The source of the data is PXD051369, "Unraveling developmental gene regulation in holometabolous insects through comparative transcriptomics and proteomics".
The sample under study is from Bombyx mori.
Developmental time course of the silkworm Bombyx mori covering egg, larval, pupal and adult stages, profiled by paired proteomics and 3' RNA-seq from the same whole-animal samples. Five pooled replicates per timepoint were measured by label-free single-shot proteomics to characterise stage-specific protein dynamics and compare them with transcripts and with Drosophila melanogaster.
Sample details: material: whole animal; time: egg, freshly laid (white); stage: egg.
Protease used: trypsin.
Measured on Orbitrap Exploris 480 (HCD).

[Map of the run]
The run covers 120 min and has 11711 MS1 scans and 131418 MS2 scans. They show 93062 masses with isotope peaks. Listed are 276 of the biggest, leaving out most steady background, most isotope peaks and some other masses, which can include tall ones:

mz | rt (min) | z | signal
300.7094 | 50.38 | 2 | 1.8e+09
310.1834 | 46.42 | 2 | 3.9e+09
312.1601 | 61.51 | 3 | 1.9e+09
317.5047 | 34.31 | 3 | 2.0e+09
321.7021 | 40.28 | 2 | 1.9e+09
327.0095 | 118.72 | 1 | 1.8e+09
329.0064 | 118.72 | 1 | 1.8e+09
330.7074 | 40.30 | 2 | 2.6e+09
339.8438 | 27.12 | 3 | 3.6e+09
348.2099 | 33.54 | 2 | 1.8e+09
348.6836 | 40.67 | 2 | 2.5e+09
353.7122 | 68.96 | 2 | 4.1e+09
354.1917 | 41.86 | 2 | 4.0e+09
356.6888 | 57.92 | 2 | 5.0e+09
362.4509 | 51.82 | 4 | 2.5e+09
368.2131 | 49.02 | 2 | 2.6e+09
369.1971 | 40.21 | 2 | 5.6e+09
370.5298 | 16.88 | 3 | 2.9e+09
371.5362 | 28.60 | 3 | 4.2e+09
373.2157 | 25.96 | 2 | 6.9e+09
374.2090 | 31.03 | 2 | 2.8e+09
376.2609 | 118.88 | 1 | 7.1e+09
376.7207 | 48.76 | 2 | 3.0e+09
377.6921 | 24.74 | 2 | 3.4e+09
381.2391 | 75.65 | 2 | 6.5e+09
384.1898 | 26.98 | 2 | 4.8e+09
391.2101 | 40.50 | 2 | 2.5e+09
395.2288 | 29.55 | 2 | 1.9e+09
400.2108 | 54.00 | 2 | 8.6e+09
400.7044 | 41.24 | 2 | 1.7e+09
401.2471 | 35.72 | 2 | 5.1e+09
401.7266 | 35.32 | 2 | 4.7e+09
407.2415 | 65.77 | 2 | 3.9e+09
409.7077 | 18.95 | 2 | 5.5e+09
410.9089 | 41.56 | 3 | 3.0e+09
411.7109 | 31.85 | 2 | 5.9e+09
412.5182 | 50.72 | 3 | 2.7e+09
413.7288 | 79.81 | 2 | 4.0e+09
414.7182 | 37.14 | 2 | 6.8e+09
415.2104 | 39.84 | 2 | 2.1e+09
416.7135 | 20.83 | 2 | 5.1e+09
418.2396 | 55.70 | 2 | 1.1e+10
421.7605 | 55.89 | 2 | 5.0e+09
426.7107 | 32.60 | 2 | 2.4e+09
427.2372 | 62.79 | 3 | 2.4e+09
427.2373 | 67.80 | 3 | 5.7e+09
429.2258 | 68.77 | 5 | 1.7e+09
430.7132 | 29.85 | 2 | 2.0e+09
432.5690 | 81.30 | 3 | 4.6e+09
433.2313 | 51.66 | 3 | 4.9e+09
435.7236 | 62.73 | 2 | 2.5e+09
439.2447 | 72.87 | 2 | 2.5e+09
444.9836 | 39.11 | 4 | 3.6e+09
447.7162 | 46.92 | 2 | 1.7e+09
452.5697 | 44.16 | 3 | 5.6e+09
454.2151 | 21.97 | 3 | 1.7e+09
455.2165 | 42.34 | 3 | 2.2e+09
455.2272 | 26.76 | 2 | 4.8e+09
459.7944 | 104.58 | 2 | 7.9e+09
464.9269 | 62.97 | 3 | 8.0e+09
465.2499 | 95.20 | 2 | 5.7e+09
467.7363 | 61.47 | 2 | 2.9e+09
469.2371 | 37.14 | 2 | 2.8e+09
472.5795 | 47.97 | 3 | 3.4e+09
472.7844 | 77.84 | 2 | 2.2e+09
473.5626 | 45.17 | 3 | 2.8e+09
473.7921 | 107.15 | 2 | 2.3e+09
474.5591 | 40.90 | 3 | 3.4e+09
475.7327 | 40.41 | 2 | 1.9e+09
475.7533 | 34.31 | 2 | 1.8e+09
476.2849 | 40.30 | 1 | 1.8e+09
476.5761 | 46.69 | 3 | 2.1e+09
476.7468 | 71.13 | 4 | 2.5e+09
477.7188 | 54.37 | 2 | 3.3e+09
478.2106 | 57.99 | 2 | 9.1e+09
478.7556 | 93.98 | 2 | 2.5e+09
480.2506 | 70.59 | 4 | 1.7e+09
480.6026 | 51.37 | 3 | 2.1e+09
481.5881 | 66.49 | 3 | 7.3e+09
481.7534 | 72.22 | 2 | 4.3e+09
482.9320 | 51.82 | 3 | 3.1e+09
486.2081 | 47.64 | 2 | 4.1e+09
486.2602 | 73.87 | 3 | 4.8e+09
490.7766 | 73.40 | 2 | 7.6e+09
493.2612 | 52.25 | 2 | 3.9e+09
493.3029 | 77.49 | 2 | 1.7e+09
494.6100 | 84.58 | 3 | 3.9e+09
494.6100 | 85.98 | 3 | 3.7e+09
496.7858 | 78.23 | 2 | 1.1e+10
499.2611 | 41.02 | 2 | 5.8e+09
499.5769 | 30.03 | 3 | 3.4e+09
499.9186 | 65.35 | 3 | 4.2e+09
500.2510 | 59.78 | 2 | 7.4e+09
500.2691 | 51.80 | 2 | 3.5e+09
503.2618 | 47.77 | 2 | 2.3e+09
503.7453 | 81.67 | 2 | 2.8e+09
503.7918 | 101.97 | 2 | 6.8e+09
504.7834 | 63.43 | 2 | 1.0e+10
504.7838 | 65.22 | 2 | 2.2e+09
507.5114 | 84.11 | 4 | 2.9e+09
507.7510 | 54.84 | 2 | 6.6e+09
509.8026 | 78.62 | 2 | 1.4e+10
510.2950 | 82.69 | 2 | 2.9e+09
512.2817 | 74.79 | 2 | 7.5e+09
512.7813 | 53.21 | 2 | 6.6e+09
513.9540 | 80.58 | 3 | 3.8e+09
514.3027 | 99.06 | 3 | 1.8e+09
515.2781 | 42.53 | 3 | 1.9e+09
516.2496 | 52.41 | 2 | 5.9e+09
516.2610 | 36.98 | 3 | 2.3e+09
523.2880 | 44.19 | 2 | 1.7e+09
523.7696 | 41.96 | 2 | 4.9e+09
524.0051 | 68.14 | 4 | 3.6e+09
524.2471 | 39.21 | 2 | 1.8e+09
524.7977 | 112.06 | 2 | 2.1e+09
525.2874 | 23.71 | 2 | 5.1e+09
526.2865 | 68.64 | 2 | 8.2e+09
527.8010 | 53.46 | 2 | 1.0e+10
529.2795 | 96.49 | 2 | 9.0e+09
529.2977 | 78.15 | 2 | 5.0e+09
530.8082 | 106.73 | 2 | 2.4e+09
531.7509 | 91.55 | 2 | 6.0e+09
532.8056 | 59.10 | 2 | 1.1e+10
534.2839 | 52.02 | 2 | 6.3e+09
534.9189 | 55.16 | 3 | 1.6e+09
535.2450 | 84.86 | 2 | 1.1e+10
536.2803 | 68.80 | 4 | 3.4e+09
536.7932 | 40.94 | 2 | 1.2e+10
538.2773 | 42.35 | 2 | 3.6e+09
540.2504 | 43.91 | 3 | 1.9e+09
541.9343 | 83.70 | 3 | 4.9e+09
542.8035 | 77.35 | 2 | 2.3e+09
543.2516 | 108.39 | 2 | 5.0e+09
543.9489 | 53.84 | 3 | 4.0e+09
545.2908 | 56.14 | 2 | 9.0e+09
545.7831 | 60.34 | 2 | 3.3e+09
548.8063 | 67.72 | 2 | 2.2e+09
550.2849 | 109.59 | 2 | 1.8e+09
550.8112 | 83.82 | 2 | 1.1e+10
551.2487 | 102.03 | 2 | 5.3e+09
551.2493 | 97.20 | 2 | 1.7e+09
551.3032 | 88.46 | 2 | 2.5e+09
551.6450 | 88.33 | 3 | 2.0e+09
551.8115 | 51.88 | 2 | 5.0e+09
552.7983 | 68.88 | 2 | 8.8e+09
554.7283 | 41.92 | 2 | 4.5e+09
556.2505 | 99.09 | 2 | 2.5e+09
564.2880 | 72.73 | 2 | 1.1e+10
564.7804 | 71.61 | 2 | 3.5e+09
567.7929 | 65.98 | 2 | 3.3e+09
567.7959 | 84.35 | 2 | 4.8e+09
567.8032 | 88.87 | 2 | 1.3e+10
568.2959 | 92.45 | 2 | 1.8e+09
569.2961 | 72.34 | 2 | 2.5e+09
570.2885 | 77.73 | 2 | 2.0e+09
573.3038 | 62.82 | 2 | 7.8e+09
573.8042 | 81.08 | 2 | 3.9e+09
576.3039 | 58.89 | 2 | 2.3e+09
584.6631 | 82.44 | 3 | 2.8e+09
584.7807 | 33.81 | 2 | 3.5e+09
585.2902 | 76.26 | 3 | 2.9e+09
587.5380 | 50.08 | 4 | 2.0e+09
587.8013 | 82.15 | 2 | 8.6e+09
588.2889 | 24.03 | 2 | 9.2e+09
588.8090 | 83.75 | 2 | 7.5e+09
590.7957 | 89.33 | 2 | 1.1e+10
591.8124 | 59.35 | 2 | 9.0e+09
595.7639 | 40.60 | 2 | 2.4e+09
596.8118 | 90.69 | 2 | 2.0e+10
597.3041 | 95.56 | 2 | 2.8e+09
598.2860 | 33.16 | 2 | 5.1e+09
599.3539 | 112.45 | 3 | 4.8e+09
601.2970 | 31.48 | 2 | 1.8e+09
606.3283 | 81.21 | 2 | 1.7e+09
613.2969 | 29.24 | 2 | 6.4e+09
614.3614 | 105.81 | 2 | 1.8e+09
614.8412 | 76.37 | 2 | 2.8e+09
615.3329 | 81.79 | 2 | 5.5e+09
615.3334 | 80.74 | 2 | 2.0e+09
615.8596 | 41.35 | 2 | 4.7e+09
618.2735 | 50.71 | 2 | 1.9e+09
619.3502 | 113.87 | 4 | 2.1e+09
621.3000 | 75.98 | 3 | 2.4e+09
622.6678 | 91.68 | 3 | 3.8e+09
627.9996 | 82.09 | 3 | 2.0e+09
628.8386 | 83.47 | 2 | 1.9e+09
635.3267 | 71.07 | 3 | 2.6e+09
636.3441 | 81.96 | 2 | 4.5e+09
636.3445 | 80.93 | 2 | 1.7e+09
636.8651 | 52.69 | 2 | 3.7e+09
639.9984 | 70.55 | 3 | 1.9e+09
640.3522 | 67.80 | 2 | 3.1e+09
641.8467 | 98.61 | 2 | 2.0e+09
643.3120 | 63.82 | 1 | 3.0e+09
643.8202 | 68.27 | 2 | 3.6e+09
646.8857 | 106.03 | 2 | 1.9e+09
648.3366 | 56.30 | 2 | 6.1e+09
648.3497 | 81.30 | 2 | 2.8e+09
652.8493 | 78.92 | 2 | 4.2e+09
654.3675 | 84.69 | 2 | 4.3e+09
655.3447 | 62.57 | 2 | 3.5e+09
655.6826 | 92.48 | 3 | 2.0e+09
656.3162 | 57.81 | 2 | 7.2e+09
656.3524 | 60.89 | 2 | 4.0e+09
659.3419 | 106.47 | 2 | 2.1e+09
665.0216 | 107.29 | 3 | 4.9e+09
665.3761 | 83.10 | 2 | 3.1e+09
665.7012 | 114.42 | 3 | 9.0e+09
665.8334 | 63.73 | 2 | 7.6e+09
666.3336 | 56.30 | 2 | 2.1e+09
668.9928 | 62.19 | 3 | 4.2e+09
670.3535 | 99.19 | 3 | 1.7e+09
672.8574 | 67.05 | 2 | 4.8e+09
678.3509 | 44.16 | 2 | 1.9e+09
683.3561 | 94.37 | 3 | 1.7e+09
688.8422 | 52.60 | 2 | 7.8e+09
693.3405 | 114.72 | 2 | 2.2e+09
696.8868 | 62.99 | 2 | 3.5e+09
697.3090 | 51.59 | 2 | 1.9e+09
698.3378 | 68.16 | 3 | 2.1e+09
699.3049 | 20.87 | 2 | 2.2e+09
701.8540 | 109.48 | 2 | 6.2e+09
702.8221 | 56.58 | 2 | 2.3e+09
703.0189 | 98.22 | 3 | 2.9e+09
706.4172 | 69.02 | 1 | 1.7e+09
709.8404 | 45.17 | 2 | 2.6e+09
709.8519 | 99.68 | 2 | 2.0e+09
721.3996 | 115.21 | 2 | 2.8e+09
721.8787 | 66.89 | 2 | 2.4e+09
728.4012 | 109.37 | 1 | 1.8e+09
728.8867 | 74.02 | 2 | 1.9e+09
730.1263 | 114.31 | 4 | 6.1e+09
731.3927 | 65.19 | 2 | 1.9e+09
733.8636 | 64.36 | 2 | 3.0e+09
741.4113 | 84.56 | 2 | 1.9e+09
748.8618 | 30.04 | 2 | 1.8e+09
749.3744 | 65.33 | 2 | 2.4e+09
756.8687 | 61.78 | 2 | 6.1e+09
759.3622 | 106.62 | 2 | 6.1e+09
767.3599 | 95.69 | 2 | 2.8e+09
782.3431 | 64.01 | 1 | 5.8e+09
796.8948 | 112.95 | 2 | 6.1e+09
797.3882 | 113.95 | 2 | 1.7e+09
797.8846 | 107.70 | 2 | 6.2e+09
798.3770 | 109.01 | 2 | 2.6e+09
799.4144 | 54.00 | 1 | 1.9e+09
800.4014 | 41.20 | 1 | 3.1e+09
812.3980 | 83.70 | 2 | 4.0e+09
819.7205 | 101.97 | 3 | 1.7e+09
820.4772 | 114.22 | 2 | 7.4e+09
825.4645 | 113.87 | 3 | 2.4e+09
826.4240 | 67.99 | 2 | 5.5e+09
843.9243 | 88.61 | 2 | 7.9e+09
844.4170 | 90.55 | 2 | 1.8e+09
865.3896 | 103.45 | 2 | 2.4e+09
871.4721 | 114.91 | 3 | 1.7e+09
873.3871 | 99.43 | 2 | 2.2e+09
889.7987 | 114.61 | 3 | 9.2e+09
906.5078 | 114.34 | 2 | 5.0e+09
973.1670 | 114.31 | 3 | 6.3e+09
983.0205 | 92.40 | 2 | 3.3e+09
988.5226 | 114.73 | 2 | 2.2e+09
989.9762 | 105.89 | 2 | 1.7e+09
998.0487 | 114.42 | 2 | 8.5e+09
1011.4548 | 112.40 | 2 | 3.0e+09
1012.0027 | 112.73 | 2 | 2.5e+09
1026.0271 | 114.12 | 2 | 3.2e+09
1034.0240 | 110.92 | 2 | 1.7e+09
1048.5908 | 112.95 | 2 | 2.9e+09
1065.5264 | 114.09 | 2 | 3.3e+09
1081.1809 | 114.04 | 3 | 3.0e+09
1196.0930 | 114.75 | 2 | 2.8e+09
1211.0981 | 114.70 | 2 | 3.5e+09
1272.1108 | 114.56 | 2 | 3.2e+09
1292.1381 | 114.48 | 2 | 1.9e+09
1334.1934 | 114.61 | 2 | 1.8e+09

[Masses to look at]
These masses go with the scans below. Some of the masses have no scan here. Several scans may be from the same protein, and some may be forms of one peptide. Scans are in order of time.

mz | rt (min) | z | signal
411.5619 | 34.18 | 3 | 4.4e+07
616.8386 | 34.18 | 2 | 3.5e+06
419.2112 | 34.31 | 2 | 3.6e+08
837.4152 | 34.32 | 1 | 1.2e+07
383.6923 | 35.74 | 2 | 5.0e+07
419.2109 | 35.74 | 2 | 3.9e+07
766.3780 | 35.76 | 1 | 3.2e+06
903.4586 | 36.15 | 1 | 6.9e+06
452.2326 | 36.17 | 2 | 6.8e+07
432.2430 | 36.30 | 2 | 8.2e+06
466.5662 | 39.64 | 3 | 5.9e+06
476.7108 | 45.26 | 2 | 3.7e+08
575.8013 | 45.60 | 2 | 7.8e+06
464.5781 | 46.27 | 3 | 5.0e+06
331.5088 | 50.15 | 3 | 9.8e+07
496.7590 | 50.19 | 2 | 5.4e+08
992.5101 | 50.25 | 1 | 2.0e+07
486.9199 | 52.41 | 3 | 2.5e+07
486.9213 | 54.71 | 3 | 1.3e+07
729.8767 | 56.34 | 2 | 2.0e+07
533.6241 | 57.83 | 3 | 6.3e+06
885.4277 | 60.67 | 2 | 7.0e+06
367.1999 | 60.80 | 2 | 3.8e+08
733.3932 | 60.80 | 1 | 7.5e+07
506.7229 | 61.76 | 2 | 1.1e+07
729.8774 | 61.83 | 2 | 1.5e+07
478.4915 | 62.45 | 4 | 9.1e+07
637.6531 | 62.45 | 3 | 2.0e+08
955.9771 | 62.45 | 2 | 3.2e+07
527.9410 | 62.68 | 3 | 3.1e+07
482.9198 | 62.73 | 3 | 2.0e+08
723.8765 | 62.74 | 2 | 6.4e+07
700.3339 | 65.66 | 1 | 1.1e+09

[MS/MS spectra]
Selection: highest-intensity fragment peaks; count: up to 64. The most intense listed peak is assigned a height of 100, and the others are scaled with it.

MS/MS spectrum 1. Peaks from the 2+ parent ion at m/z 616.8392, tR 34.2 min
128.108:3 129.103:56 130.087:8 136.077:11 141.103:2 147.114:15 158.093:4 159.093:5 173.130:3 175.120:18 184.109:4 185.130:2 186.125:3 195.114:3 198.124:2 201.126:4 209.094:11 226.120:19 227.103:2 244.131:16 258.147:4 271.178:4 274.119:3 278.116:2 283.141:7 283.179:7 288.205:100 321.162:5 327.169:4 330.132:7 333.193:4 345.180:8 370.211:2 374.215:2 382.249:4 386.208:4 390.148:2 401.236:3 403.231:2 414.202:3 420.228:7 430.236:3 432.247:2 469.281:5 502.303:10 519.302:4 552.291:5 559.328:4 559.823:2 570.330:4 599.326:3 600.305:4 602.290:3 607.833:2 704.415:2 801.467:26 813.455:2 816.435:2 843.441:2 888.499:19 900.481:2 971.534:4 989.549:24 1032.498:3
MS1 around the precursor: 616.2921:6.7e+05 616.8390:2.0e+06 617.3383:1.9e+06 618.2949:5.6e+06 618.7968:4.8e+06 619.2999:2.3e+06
Assignment: DKTSPK[Carbamidomethyl]VSWK (90%)
From: a variant or close relative of Low molecular mass lipoprotein 3 (LP3, Q00802)
Matched peaks: y_1-H2O (129.103); y_1-NH3 (130.087); y_1 (147.114); imm(W) (159.093); b_2-H2O (226.120); b_2-NH3 (227.103); b_2 (244.131); b_3-H2O (327.169); y_2 (333.193); b_3 (345.180); internal SPK[Carbamidomethyl] (370.211); internal PK[Carbamidomethyl]V (382.249); y_6 2+ (401.236); b_4-H2O (414.202); y_3 (420.228); internal SPK[Carbamidomethyl]V (469.281); y_4 (519.302); y_9 2+ (559.328); prec-H2O 2+ (607.833); y_5 (704.415); y_6 (801.467); b_7 (813.455); y_7 (888.499); b_8 (900.481); y_8-H2O (971.534); y_8 (989.549)

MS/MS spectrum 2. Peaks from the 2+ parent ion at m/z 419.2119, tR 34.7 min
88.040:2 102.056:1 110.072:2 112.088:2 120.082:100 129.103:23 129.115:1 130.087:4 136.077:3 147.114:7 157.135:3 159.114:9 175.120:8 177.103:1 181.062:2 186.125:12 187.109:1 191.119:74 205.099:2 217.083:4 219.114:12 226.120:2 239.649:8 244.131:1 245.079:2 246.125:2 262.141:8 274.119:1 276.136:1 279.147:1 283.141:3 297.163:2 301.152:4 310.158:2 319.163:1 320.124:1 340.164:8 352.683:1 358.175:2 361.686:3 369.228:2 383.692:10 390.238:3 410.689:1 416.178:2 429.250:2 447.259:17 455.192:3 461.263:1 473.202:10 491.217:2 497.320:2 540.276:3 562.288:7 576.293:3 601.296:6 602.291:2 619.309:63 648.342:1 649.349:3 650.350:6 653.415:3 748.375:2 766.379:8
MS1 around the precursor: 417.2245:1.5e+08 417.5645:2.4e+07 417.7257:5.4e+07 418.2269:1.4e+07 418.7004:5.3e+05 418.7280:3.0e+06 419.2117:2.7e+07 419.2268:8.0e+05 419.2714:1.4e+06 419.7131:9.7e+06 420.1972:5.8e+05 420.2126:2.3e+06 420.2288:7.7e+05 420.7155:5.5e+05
Assignment: AFGDGKDK (99%)
From: a variant or close relative of Low molecular mass lipoprotein 3 (LP3, Q00802)
Matched peaks: imm(D) (88.040); imm(F) (120.082); y_1-H2O (129.103); y_1-NH3 (130.087); y_1 (147.114); internal FG-CO (177.103); internal GK (186.125); a_2 (191.119); internal FG (205.099); b_2 (219.114); y_2-H2O (244.131); y_2 (262.141); b_3 (276.136); y_6-H2O 2+ (301.152); y_6 2+ (310.158); internal FGD (320.124); internal GDGK (358.175); y_7 2+ (383.692); y_3 (390.238); internal DGKD (416.178); y_4-H2O (429.250); y_4 (447.259); y_5 (562.288); y_6-H2O (601.296); y_6 (619.309); y_7 (766.379)

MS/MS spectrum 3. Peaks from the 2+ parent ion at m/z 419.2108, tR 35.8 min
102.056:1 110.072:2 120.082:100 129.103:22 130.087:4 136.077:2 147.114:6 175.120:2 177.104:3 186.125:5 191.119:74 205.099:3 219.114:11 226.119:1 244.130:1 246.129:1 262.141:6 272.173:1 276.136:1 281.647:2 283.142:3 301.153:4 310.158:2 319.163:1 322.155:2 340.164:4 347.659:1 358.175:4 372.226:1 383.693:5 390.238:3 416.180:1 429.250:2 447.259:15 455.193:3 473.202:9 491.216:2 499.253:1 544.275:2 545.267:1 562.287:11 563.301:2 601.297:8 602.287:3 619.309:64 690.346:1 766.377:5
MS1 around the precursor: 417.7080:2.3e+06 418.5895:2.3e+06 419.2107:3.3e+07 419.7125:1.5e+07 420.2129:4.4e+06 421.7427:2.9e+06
Same precursor as scan 2. The peaks in common include scan 2's y_2, y_3, y_4, y_5, y_6, y_6 2+, y_7 and y_7 2+.
Assignment: AFGDGKDK (99%)
From: a variant or close relative of Low molecular mass lipoprotein 3 (LP3, Q00802)
Matched peaks: imm(F) (120.082); y_1-H2O (129.103); y_1-NH3 (130.087); y_1 (147.114); internal FG-CO (177.104); internal GK (186.125); a_2 (191.119); internal FG (205.099); b_2 (219.114); y_2-H2O (244.130); y_2 (262.141); b_3 (276.136); y_5 2+ (281.647); y_6-H2O 2+ (301.153); y_6 2+ (310.158); internal GDGK (358.175); y_3-H2O (372.226); y_7 2+ (383.693); y_3 (390.238); internal DGKD (416.180); y_4-H2O (429.250); y_4 (447.259); y_5-H2O (544.275); y_5 (562.287); y_6-H2O (601.297); y_6-NH3 (602.287); y_6 (619.309); y_7 (766.377)

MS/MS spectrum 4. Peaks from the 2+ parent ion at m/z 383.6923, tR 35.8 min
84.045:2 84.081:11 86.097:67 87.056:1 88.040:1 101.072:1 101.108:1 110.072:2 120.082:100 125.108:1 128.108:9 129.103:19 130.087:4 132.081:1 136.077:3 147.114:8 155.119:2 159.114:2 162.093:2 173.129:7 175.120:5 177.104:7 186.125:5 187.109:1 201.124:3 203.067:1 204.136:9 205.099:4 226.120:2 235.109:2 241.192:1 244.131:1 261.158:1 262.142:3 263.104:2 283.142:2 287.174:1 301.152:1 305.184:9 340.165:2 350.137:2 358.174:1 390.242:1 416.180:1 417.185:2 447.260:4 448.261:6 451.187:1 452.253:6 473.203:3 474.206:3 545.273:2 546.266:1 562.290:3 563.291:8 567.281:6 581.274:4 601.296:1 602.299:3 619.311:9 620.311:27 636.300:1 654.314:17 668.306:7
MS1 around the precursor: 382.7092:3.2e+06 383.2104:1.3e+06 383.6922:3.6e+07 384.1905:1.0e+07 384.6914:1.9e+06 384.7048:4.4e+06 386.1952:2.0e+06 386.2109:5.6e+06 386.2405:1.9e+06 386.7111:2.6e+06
Against scan 3, this peptide measures about 71.04 Da lighter. The two peak together, so the shorter may have broken off the longer in the ion source. The peaks in common include scan 3's y_1, y_2, y_3, y_4, y_5 and y_6. Moved by the same mass: scan 3's b_3 to 205.099 (b_2 here).
Assignment: FGDGKDK (95%)
From: a variant or close relative of Low molecular mass lipoprotein 3 (LP3, Q00802)
Matched peaks: imm(K-NH3) (84.081); imm(D) (88.040); imm(K) (101.108); imm(F) (120.082); y_1-H2O (129.103); y_1-NH3 (130.087); y_1 (147.114); a_2 (177.104); b_2 (205.099); y_2-H2O (244.131); y_2 (262.142); y_6-H2O 2+ (301.152); internal GDGK (358.174); y_3 (390.242); internal DGKD (416.180); y_4 (447.260); y_5 (562.290); y_6-H2O (601.296); y_6 (619.311)

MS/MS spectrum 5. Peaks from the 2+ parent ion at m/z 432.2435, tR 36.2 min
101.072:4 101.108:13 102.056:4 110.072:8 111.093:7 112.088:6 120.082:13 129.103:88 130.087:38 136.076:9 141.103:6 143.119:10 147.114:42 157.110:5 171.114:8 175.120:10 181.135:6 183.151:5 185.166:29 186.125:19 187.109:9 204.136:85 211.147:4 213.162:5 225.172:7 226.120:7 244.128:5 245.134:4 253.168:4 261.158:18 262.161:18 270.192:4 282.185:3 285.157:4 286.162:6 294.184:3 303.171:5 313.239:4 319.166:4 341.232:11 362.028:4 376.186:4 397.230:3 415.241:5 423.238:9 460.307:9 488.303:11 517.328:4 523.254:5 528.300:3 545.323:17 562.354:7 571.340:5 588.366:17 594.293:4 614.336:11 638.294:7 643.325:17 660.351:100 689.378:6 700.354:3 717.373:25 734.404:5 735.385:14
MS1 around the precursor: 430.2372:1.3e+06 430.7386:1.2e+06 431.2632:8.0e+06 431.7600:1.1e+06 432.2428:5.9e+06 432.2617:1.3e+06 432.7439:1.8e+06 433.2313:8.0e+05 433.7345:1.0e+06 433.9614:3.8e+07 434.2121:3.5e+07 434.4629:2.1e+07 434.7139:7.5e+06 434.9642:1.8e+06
Assignment: RLAFGDGK (99%)
From: a variant or close relative of Low molecular mass lipoprotein 3 (LP3, Q00802)
Matched peaks: imm(K) (101.108); imm(R-NH3) (112.088); imm(F) (120.082); y_1-H2O (129.103); y_1-NH3 (130.087); y_1 (147.114); y_2-H2O (186.125); y_2-NH3 (187.109); y_2 (204.136); b_2-NH3 (253.168); b_2 (270.192); a_3 (313.239); y_3 (319.166); b_3 (341.232); y_4 (376.186); prec-H2O 2+ (423.238); a_4 (460.307); b_4 (488.303); a_5 (517.328); y_5 (523.254); b_5-NH3 (528.300); b_5 (545.323); y_6 (594.293); b_6-NH3 (643.325); b_6 (660.351); a_7 (689.378); b_7 (717.373)

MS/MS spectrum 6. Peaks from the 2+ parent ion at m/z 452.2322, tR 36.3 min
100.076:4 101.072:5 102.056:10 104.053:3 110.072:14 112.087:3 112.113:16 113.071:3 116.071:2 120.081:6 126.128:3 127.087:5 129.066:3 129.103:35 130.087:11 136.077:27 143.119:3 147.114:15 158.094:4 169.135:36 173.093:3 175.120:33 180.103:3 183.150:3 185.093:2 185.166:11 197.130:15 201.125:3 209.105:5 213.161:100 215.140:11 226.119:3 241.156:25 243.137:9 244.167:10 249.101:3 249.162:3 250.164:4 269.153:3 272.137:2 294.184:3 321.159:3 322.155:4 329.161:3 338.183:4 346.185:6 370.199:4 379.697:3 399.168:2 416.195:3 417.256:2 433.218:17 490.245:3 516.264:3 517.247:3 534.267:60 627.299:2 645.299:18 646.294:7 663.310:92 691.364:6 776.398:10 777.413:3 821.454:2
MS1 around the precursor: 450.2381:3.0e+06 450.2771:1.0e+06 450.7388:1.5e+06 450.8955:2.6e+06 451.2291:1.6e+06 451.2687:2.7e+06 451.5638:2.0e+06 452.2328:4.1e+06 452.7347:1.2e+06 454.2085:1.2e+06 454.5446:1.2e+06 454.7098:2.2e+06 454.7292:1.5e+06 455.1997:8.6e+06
Assignment: [Delta:H(2)C(2)]-TLETSGNR (85%)
From: a variant or close relative of Low molecular mass lipoprotein 3 (LP3, Q00802)
Matched peaks: a_1 (100.076); imm(E) (102.056); imm(R-NH3) (112.087); y_1-NH3 (158.094); y_1 (175.120); a_2 (213.161); internal LE-CO (215.140); b_2 (241.156); internal LE (243.137); y_2-NH3 (272.137); y_3-NH3 (329.161); y_3 (346.185); b_3 (370.199); y_7-H2O 2+ (379.697); y_4-NH3 (416.195); y_4 (433.218); y_5 (534.267); y_6-H2O (645.299); y_6 (663.310); y_7 (776.398)

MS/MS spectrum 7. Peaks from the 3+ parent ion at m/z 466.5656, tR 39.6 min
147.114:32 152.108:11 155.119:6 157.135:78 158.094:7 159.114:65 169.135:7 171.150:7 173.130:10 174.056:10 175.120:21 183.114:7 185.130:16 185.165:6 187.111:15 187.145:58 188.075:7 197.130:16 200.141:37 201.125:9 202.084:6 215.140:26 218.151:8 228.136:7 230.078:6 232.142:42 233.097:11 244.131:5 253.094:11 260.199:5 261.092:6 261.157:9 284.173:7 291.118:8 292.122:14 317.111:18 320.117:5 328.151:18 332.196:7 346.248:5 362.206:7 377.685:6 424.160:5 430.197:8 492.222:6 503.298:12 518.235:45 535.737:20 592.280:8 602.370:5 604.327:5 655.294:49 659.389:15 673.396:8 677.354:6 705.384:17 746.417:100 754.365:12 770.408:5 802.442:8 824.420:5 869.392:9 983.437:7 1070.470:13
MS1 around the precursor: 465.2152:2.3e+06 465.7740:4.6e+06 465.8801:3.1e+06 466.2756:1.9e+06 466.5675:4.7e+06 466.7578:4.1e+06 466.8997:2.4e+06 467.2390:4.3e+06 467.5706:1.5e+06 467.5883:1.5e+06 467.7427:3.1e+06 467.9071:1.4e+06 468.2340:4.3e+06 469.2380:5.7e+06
Assignment: LTLSNDVHGNDGR (99%)
From: a variant or close relative of Low molecular mass lipoprotein 3 (LP3, Q00802)
Matched peaks: y_1-NH3 (158.094); y_1 (175.120); a_2 (187.145); b_2-H2O (197.130); b_2 (215.140); y_2 (232.142); internal SND (317.111); y_6 2+ (328.151); y_7 2+ (377.685); internal HGND (424.160); internal LSND (430.197); y_9 2+ (492.222); y_5 (518.235); y_10 2+ (535.737); y_11 2+ (592.280); y_6 (655.294); y_7 (754.365); y_8 (869.392); y_9 (983.437); y_10 (1070.470)

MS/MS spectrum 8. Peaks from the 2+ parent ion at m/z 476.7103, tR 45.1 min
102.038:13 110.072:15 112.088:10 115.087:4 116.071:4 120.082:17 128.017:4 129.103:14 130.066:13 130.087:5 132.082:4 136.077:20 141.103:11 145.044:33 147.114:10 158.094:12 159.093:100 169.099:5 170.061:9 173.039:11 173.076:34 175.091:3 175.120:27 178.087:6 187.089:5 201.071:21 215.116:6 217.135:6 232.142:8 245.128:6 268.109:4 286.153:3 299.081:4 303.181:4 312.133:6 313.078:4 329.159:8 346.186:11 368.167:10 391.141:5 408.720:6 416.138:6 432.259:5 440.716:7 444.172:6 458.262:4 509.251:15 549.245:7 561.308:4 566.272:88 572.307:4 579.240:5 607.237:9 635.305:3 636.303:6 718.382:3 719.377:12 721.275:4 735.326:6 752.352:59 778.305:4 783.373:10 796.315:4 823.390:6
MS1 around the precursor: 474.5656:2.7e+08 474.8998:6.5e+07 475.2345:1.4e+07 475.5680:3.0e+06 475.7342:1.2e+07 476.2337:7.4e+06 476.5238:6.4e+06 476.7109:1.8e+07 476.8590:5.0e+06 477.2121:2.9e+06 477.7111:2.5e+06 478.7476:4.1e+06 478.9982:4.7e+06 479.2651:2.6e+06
Assignment: MS[Dehydrated]WGYNGR (90%)
From: a variant or close relative of Low molecular mass lipoprotein 3 (LP3, Q00802)
Matched peaks: imm(R-NH3) (112.088); imm(Y) (136.077); y_1-NH3 (158.094); imm(W) (159.093); a_2 (173.076); y_1 (175.120); b_2 (201.071); y_2-NH3 (215.116); y_2 (232.142); y_3-NH3 (329.159); y_3 (346.186); y_6-NH3 2+ (368.167); b_4 (444.172); y_4 (509.251); y_5-NH3 (549.245); y_5 (566.272); a_5 (579.240); b_5 (607.237); b_6 (721.275); y_6-NH3 (735.326); y_6 (752.352); b_7 (778.305)

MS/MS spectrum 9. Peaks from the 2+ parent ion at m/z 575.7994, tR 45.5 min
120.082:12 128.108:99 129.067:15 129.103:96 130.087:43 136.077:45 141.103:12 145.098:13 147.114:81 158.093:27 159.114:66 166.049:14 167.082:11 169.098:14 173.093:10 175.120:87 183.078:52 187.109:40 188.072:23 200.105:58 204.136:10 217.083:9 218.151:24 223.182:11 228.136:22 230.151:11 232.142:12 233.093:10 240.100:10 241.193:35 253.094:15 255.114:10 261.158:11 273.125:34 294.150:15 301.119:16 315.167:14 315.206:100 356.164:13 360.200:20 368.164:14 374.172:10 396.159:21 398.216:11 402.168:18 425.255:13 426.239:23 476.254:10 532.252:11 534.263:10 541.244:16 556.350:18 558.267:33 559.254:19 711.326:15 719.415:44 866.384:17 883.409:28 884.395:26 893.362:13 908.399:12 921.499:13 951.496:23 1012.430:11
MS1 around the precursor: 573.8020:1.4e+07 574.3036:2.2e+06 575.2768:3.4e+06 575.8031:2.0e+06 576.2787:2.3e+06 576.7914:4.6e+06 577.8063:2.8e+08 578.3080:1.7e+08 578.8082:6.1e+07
Assignment: TQW[Oxidation]YLQPAK (90%)
From: a variant or close relative of Low molecular mass lipoprotein 3 (LP3, Q00802)
Matched peaks: y_1-H2O (129.103); y_1-NH3 (130.087); imm(Y) (136.077); y_1 (147.114); y_2 (218.151); y_3 (315.206); y_4-H2O (425.255); y_4-NH3 (426.239); y_5 (556.350); y_6 (719.415); y_7 (921.499)

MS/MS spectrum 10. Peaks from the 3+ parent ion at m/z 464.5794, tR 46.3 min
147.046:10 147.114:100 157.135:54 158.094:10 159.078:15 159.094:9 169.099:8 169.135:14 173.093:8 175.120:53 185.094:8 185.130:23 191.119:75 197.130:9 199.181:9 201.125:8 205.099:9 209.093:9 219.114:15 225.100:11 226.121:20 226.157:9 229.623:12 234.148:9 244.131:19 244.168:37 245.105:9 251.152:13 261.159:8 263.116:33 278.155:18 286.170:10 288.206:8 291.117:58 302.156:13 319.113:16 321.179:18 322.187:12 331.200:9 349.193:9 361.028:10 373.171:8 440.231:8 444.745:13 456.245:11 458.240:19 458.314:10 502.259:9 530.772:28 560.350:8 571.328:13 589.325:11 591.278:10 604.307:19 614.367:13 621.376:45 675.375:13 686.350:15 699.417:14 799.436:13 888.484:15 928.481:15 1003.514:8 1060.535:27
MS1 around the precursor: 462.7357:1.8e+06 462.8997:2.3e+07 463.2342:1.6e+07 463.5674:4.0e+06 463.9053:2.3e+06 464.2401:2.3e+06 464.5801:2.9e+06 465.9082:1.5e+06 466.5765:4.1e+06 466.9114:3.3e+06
Assignment: LAFGDGK[Formyl]DKTSPK (90%)
From: a variant or close relative of Low molecular mass lipoprotein 3 (LP3, Q00802)
Matched peaks: y_1 (147.114); a_2 (157.135); b_2 (185.130); y_2-H2O (226.157); y_2 (244.168); y_3 (331.200); y_8 2+ (444.745); y_9 2+ (502.259); y_10 2+ (530.772); y_5 (560.350); y_11 2+ (604.307); y_6 (675.375); y_8 (888.484); y_9 (1003.514); y_10 (1060.535)

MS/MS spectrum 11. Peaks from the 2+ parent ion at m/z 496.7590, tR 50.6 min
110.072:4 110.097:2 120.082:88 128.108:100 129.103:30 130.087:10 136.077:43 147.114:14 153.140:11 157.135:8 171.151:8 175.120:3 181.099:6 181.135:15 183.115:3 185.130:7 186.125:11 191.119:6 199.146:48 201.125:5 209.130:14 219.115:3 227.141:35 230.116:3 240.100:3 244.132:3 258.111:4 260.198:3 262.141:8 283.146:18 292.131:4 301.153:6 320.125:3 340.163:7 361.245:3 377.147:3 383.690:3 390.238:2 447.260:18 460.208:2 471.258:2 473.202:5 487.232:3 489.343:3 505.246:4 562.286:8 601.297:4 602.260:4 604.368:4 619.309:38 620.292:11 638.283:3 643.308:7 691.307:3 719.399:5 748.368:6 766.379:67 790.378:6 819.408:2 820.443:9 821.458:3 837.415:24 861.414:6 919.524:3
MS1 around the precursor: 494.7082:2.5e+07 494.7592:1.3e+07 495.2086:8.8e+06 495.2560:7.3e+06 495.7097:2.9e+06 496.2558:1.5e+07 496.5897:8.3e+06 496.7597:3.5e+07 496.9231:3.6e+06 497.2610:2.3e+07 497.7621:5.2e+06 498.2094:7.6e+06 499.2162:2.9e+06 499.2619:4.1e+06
Relative to scan 2, this peptide measures about 155.09 Da heavier. Shared peaks include that scan's y_1, y_2, y_3, y_4, y_5, y_6, y_7 and y_7 2+.
Assignment: [Acetyl]-LAFGDGKDK (85%)
From: a variant or close relative of Low molecular mass lipoprotein 3 (LP3, Q00802)
Matched peaks: imm(F) (120.082); a_1 (128.108); y_1-H2O (129.103); y_1-NH3 (130.087); y_1 (147.114); internal GK (186.125); internal AF-CO (191.119); a_2 (199.146); b_2-H2O (209.130); internal AF (219.115); b_2 (227.141); y_2-H2O (244.132); y_2 (262.141); y_6-H2O 2+ (301.153); internal FGD (320.125); internal FGDG (377.147); y_7 2+ (383.690); y_3 (390.238); y_4 (447.260); y_5 (562.286); y_6-H2O (601.297); y_6 (619.309); y_7-H2O (748.368); y_7 (766.379); y_8-H2O (819.408); y_8 (837.415)

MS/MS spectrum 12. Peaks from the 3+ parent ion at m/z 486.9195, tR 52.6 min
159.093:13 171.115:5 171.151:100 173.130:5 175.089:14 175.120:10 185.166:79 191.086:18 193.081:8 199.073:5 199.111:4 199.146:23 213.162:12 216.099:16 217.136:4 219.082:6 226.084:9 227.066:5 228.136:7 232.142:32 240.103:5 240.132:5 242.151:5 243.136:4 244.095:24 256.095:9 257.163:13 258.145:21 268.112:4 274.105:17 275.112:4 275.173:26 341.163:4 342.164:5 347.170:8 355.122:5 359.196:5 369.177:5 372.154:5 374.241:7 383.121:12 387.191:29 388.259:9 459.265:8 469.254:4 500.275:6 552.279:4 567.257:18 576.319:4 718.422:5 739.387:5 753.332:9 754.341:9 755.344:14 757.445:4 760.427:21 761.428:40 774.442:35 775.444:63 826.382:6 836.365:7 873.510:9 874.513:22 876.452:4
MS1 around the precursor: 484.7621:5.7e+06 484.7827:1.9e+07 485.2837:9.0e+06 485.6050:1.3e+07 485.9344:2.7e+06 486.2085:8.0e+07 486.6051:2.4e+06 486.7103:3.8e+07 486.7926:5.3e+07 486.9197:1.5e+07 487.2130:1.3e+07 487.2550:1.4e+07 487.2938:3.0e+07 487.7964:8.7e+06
Assignment: not identified

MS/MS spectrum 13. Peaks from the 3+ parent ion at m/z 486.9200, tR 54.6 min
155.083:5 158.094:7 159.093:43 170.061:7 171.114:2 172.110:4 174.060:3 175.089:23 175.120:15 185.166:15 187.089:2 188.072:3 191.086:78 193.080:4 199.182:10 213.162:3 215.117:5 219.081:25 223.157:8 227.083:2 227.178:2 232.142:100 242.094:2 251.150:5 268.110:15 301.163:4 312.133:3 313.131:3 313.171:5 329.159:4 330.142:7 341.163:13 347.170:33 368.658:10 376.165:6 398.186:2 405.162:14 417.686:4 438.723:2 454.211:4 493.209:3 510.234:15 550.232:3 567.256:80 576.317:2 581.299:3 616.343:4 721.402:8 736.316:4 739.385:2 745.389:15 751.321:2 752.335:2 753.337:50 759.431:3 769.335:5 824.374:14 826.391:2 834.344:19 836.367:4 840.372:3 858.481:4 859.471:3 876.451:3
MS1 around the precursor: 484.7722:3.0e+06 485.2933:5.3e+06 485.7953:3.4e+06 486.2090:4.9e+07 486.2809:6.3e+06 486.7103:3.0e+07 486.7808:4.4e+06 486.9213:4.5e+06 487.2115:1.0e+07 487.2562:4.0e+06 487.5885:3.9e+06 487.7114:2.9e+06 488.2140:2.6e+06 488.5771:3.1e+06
Assignment: unidentified

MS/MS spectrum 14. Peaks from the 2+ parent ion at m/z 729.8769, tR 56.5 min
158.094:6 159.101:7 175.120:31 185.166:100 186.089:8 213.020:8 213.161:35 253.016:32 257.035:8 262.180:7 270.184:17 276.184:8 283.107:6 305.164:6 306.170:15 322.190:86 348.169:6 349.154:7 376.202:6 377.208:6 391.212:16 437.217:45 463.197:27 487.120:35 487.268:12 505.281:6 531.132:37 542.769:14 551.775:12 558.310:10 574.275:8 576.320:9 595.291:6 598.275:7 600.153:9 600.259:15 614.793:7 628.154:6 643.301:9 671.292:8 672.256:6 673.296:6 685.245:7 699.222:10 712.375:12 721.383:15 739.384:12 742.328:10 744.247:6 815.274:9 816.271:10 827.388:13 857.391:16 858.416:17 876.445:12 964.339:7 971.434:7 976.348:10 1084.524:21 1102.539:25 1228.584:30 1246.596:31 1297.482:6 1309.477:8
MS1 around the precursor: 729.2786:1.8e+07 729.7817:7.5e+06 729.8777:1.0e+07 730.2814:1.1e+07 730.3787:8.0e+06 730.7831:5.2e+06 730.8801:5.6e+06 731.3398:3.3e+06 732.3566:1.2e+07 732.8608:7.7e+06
Assignment: VIGSPEHYAW[Oxidation]GVK (40%)
From: a variant or close relative of Low molecular mass lipoprotein 3 (LP3, Q00802), if the peptide is right
Matched peaks: a_2 (185.166); b_2 (213.161); b_3 (270.184); y_4-H2O (487.268); y_4 (505.281); y_9-H2O 2+ (542.769); y_9 2+ (551.775); y_5 (576.320); y_10 2+ (595.291); y_11-H2O 2+ (614.793); y_6 (739.384); y_7 (876.445); y_9-H2O (1084.524); y_9 (1102.539); y_11-H2O (1228.584); y_11 (1246.596)

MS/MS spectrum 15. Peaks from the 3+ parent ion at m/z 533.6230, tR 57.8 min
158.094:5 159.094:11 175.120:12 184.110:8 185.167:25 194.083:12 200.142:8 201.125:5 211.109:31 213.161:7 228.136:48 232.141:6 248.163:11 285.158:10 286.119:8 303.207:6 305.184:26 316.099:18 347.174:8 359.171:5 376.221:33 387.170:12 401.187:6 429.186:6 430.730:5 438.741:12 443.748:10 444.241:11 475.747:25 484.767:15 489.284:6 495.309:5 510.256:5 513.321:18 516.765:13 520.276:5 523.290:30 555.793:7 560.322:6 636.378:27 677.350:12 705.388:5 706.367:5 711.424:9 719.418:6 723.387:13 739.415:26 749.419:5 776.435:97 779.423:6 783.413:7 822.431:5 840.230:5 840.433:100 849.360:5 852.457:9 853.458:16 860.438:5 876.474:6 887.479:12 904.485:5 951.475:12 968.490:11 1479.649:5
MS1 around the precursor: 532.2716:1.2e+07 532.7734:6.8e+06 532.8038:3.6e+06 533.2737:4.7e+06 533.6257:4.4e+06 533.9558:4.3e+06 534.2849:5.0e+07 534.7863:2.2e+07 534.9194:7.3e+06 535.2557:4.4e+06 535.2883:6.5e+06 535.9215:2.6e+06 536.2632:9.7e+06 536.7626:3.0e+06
Assignment: RVIGSPEHYAWGVK (99%)
From: a variant or close relative of Low molecular mass lipoprotein 3 (LP3, Q00802)
Matched peaks: imm(W) (159.094); y_3 (303.207); y_7 2+ (430.730); b_8 2+ (438.741); y_4 (489.284); b_5-H2O (495.309); b_5 (513.321); b_9 2+ (520.276); b_10 2+ (555.793); y_5 (560.322); b_12 2+ (677.350); y_6-NH3 (706.367); a_7 (711.424); y_6 (723.387); b_7 (739.415); y_7 (860.438); b_8 (876.474)

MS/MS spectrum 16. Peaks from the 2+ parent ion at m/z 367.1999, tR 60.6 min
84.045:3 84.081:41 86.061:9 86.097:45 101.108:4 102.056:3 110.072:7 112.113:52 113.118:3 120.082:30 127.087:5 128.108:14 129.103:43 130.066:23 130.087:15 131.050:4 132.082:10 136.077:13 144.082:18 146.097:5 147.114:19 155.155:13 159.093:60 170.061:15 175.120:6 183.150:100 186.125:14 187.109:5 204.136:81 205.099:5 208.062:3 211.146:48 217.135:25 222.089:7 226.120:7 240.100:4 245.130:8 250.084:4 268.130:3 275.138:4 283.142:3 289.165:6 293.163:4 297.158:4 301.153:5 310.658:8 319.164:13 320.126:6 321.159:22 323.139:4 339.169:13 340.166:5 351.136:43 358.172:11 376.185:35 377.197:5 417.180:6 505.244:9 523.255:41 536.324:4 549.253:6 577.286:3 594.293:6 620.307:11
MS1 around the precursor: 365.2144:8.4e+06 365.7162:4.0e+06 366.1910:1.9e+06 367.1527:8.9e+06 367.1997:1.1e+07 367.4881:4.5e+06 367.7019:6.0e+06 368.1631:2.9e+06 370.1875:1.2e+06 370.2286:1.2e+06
Compared with scan 5, this peptide measures about 130.09 Da lighter. Shared peaks include that scan's y_1, y_2, y_3, y_4, y_5 and y_6. Shifted by that mass: that scan's b_3 to 211.146 (b_2 here).
Assignment: [Delta:H(2)C(2)]-LAFGDGK (85%)
From: a variant or close relative of Low molecular mass lipoprotein 3 (LP3, Q00802)
Matched peaks: imm(K-NH3) (84.081); imm(L/I) (86.097); imm(K) (101.108); a_1 (112.113); a_1 isotope (113.118); imm(F) (120.082); y_1-H2O (129.103); y_1-NH3 (130.087); y_1 (147.114); a_2 (183.150); y_2-H2O (186.125); y_2-NH3 (187.109); y_2 (204.136); internal FG (205.099); b_2 (211.146); y_3-H2O (301.153); y_3 (319.164); internal FGD (320.126); y_4-H2O (358.172); y_4 (376.185); y_5-H2O (505.244); y_5 (523.255); y_6 (594.293)

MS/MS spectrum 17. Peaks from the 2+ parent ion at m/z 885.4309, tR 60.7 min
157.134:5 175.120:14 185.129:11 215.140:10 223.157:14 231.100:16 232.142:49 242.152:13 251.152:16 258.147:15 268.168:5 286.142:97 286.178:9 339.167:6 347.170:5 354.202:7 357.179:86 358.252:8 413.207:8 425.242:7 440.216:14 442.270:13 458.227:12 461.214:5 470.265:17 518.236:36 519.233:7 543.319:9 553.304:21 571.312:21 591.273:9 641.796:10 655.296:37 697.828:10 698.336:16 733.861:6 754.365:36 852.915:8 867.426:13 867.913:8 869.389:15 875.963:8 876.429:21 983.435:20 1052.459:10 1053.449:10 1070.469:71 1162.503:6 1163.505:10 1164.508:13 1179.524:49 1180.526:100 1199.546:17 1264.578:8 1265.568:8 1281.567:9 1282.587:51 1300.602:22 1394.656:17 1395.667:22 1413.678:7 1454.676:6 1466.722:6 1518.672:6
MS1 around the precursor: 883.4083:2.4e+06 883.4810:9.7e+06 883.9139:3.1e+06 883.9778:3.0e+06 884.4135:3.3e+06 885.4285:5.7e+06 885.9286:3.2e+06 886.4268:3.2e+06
Assignment: unidentified

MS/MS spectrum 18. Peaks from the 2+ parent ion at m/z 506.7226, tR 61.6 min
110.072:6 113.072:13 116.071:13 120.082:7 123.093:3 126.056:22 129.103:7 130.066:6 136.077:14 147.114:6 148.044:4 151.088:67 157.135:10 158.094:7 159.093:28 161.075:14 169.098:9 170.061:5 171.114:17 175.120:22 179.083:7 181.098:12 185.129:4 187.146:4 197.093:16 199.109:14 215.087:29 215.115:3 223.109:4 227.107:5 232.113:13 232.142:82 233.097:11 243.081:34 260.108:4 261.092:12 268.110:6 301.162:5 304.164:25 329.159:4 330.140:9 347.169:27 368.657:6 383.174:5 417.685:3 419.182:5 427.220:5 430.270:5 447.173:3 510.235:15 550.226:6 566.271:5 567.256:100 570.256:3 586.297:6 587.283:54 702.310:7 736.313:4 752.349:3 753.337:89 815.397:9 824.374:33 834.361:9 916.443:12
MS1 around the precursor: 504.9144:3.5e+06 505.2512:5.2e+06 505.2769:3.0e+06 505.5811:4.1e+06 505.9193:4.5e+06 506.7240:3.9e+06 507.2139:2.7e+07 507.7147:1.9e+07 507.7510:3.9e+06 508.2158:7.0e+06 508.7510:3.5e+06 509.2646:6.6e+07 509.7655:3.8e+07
Against scan 8, this peptide measures about 60.02 Da heavier. The peaks in common include that scan's y_1, y_2, y_5 and y_6. Shifted by that mass: scan 8's b_2 to 261.092.
Assignment: [Delta:H(2)C(2)]-M[Oxidation]SWGYNGR (85%)
From: a variant or close relative of Low molecular mass lipoprotein 3 (LP3, Q00802)
Matched peaks: imm(Y) (136.077); y_1-NH3 (158.094); imm(W) (159.093); y_1 (175.120); b_2-CH4SO (197.093); y_2-NH3 (215.115); y_2 (232.142); a_2 (233.097); b_2-H2O (243.081); b_2 (261.092); y_3-NH3 (329.159); b_3-CH4SO (383.174); b_3 (447.173); y_5 (566.271); y_6 (752.349)

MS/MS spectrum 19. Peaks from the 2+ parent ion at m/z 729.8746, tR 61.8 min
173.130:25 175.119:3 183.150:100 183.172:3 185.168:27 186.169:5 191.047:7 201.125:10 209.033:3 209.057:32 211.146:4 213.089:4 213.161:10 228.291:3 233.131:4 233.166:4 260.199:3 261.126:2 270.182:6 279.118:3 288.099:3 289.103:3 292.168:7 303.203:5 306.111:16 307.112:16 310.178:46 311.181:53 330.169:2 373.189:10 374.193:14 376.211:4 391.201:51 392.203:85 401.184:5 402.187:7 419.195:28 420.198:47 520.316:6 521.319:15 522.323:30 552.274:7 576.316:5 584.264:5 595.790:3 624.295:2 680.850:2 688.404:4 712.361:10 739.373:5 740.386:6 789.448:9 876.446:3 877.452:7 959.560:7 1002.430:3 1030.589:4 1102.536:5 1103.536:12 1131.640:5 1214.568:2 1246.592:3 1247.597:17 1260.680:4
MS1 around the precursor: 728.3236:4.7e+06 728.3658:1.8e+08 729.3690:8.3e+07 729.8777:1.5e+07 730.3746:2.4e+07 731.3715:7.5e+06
Assignment: VIGSPEHYAW[Oxidation]GVK (35%)
From: a variant or close relative of Low molecular mass lipoprotein 3 (LP3, Q00802), if the peptide is right
Matched peaks: a_2 (185.168); b_2 (213.161); b_3 (270.182); y_3 (303.203); y_5 (576.316); y_6 (739.373); y_7 (876.446); y_9 (1102.536); y_11 (1246.592)

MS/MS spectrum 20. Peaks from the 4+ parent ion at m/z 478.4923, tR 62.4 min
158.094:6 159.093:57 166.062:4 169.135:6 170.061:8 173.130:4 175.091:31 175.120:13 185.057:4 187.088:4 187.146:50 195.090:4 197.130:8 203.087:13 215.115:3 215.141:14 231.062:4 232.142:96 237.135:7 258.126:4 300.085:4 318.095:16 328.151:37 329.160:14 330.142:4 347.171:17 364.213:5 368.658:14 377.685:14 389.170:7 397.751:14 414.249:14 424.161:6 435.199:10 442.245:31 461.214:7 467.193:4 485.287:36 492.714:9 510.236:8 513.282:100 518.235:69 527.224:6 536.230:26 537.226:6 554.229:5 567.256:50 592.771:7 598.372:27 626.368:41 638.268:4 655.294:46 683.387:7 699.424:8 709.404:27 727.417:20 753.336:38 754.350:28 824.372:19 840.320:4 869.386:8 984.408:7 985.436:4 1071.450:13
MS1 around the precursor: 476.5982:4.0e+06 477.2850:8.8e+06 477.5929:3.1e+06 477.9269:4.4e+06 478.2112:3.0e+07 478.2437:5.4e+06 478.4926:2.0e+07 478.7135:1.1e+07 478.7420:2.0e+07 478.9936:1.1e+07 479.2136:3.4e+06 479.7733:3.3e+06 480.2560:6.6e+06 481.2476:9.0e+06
Against scan 7, this peptide measures about 513.27 Da heavier. Shared peaks include that scan's y_1, y_2, y_5, y_6, y_6 2+, y_7 2+ and y_8.
Assignment: RDGLALTLSN[Deamidated]DVHGNDGR (99%)
From: a variant or close relative of Low molecular mass lipoprotein 3 (LP3, Q00802)
Matched peaks: y_1-NH3 (158.094); y_1 (175.120); internal LT-CO (187.146); internal HG (195.090); internal LT-H2O (197.130); y_2-NH3 (215.115); internal LT (215.141); internal N[Deamidated]D (231.062); y_2 (232.142); internal VH (237.135); internal SN[Deamidated]D-H2O (300.085); internal SN[Deamidated]D (318.095); y_6 2+ (328.151); b_3 (329.160); y_3-NH3 (330.142); y_3 (347.171); b_7 2+ (364.213); y_7 2+ (377.685); a_4 (414.249); internal HGND (424.161); y_8 2+ (435.199); b_4 (442.245); y_4 (461.214); internal N[Deamidated]DVH (467.193); a_5 (485.287); y_9 2+ (492.714); b_5 (513.282); y_5 (518.235); y_10-H2O 2+ (527.224); y_10 2+ (536.230); y_11 2+ (592.771); a_6 (598.372); b_6 (626.368); y_6-NH3 (638.268); y_6 (655.294); a_7 (699.424); b_7-H2O (709.404); b_7 (727.417); y_8 (869.386); y_9 (984.408); y_10 (1071.450)

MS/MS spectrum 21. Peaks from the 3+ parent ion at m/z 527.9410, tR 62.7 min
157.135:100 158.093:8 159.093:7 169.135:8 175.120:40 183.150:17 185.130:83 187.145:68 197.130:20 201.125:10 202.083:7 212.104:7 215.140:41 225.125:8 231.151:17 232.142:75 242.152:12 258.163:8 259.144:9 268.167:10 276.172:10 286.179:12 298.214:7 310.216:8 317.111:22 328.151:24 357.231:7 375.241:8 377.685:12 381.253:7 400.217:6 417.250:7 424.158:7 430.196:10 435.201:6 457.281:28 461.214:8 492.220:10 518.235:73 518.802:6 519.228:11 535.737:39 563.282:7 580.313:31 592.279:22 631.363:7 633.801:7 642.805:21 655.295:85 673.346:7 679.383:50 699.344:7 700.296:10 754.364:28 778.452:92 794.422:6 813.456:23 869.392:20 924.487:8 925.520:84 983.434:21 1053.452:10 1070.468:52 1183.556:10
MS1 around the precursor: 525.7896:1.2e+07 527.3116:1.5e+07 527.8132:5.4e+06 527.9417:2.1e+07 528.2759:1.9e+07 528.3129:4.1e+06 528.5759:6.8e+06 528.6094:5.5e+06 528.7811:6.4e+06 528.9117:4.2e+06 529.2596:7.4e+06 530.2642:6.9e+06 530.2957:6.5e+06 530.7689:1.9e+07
Compared with scan 7, the neutral mass is about 184.13 Da heavier. Recurring here: that scan's y_7, y_7 2+, y_8, y_9, y_9 2+, y_10, y_10 2+ and y_11 2+.
Assignment: LALTLSNDVHGNDGR (99%)
From: a variant or close relative of Low molecular mass lipoprotein 3 (LP3, Q00802)
Matched peaks: a_2 (157.135); y_1-NH3 (158.093); y_1 (175.120); b_2 (185.130); internal LT-CO (187.145); internal LT-H2O (197.130); internal LS (201.125); internal SN (202.083); internal LT (215.140); y_2 (232.142); internal ALT-H2O (268.167); internal ALT (286.179); b_3 (298.214); internal SND (317.111); y_6 2+ (328.151); y_7 2+ (377.685); b_4-H2O (381.253); internal HGND (424.158); internal LSND (430.196); y_8 2+ (435.201); y_4 (461.214); y_9 2+ (492.220); y_5 (518.235); y_10 2+ (535.737); y_11 2+ (592.279); y_12-H2O 2+ (633.801); y_12 2+ (642.805); y_6 (655.295); y_13 2+ (699.344); y_7 (754.364); y_8 (869.392); y_9 (983.434); y_10 (1070.468); y_11 (1183.556)

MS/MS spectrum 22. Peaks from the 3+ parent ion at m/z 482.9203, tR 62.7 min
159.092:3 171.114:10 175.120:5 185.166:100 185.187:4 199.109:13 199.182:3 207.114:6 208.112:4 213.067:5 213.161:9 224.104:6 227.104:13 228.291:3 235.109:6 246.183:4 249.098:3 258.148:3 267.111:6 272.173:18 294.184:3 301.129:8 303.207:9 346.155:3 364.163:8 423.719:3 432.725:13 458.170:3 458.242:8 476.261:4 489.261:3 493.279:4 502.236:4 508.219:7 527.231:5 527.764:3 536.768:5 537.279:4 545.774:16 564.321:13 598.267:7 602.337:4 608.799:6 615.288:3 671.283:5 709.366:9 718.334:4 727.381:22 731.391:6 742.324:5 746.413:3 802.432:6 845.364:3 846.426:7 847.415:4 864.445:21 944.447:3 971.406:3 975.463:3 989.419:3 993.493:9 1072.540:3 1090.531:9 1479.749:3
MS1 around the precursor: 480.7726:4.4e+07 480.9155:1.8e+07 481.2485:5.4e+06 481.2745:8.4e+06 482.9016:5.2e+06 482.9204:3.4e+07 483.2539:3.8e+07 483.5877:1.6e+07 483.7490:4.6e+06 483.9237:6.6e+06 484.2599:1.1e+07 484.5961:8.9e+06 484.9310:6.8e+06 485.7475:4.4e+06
Assignment: VIGSPEHYAW[Trp->Kynurenin]GVK (90%)
From: a variant or close relative of Low molecular mass lipoprotein 3 (LP3, Q00802)
Matched peaks: imm(W) (159.092); internal IG (171.114); a_2 (185.166); internal PE-CO (199.109); internal YA-CO (207.114); b_2 (213.161); internal PE (227.104); internal YA (235.109); y_2 (246.183); internal EH-H2O (249.098); internal IGS (258.148); internal EH (267.111); internal HY (301.129); y_3 (303.207); internal PEH-H2O (346.155); internal PEH (364.163); y_7 2+ (432.725); y_4-NH3 (476.261); y_4 (493.279); internal PEHY (527.231); y_9-H2O 2+ (536.768); y_9 2+ (545.774); y_5 (564.321); internal PEHYA (598.267); y_11-H2O 2+ (608.799); y_6 (727.381); y_7-NH3 (847.415); y_7 (864.445); y_8-H2O (975.463); y_8 (993.493); y_9-H2O (1072.540); y_9 (1090.531)

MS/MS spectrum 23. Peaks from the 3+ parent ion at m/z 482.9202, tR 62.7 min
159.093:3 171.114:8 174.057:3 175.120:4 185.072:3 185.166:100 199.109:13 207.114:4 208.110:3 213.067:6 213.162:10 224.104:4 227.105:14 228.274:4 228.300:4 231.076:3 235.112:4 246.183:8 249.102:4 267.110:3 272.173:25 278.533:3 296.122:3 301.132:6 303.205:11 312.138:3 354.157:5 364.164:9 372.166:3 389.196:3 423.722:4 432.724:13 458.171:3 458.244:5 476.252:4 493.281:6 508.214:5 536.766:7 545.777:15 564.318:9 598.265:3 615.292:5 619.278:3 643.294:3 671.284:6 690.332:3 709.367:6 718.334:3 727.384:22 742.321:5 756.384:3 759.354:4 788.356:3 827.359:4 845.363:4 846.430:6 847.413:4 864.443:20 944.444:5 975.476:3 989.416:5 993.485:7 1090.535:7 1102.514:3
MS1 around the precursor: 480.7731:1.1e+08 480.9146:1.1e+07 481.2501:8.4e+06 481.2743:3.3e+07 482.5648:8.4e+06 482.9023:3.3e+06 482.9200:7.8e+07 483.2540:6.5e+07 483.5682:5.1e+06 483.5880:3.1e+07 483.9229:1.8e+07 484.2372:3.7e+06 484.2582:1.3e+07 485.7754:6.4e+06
Same precursor as scan 22 and at about the same time. Shared peaks include that scan's y_4, y_5, y_6, y_7, y_7 2+, y_8, y_9 and y_9 2+.
Assignment: VIGSPEHYAW[Trp->Kynurenin]GVK (90%)
From: a variant or close relative of Low molecular mass lipoprotein 3 (LP3, Q00802)
Matched peaks: imm(W) (159.093); internal IG (171.114); a_2 (185.166); internal PE-CO (199.109); internal YA-CO (207.114); b_2 (213.162); internal PE (227.105); internal YA (235.112); y_2 (246.183); internal EH-H2O (249.102); internal EH (267.110); internal HY (301.132); y_3 (303.205); internal PEH (364.164); y_7 2+ (432.724); y_4-NH3 (476.252); y_4 (493.281); y_9-H2O 2+ (536.766); y_9 2+ (545.777); y_5 (564.318); internal PEHYA (598.265); y_6 (727.384); y_7-NH3 (847.413); y_7 (864.443); y_8-H2O (975.476); y_8 (993.485); y_9 (1090.535)

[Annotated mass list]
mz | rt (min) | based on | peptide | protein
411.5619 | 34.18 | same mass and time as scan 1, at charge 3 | DKTSPK[Carbamidomethyl]VSWK | a variant or close relative of LP3
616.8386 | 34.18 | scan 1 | DKTSPK[Carbamidomethyl]VSWK | a variant or close relative of LP3
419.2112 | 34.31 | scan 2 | AFGDGKDK | a variant or close relative of LP3
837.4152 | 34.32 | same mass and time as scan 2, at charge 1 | AFGDGKDK | a variant or close relative of LP3
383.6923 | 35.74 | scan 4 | FGDGKDK | a variant or close relative of LP3
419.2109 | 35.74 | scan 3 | AFGDGKDK | a variant or close relative of LP3
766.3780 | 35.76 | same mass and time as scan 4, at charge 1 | FGDGKDK | a variant or close relative of LP3
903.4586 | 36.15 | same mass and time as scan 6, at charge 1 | [Delta:H(2)C(2)]-TLETSGNR | a variant or close relative of LP3
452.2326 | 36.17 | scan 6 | [Delta:H(2)C(2)]-TLETSGNR | a variant or close relative of LP3
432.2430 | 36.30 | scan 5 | RLAFGDGK | a variant or close relative of LP3
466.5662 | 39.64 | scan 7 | LTLSNDVHGNDGR | a variant or close relative of LP3
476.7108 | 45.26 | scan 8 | MS[Dehydrated]WGYNGR | a variant or close relative of LP3
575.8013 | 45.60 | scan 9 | TQW[Oxidation]YLQPAK | a variant or close relative of LP3
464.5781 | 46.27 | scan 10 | LAFGDGK[Formyl]DKTSPK | a variant or close relative of LP3
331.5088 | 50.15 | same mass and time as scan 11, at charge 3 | [Acetyl]-LAFGDGKDK | a variant or close relative of LP3
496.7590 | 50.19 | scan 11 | [Acetyl]-LAFGDGKDK | a variant or close relative of LP3
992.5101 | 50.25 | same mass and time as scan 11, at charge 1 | [Acetyl]-LAFGDGKDK | a variant or close relative of LP3
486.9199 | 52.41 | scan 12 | unknown | -
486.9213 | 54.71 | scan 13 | unknown | -
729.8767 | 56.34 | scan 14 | VIGSPEHYAW[Oxidation]GVK (only a guess) | a variant or close relative of LP3, if the peptide is right
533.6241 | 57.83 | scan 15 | RVIGSPEHYAWGVK | a variant or close relative of LP3
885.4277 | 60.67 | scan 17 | unknown | -
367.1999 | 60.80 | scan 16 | [Delta:H(2)C(2)]-LAFGDGK | a variant or close relative of LP3
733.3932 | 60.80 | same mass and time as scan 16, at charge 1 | [Delta:H(2)C(2)]-LAFGDGK | a variant or close relative of LP3
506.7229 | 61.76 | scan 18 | [Delta:H(2)C(2)]-M[Oxidation]SWGYNGR | a variant or close relative of LP3
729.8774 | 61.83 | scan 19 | VIGSPEHYAW[Oxidation]GVK (only a guess) | a variant or close relative of LP3, if the peptide is right
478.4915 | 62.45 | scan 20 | RDGLALTLSN[Deamidated]DVHGNDGR | a variant or close relative of LP3
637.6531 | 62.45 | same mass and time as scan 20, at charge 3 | RDGLALTLSN[Deamidated]DVHGNDGR | a variant or close relative of LP3
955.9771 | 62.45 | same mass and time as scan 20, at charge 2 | RDGLALTLSN[Deamidated]DVHGNDGR | a variant or close relative of LP3
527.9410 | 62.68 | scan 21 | LALTLSNDVHGNDGR | a variant or close relative of LP3
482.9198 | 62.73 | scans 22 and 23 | VIGSPEHYAW[Trp->Kynurenin]GVK | a variant or close relative of LP3
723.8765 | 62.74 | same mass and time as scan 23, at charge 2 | VIGSPEHYAW[Trp->Kynurenin]GVK | a variant or close relative of LP3
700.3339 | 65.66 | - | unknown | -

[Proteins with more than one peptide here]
- Scans 1, 2, 3, 4, 5, 6, 7, 8, 9, 10, 11, 15, 16, 18, 20, 21, 22 and 23: 15 peptides of Low molecular mass lipoprotein 3 (LP3, Q00802) or of its close relatives. Scans 14 and 19 may belong here too.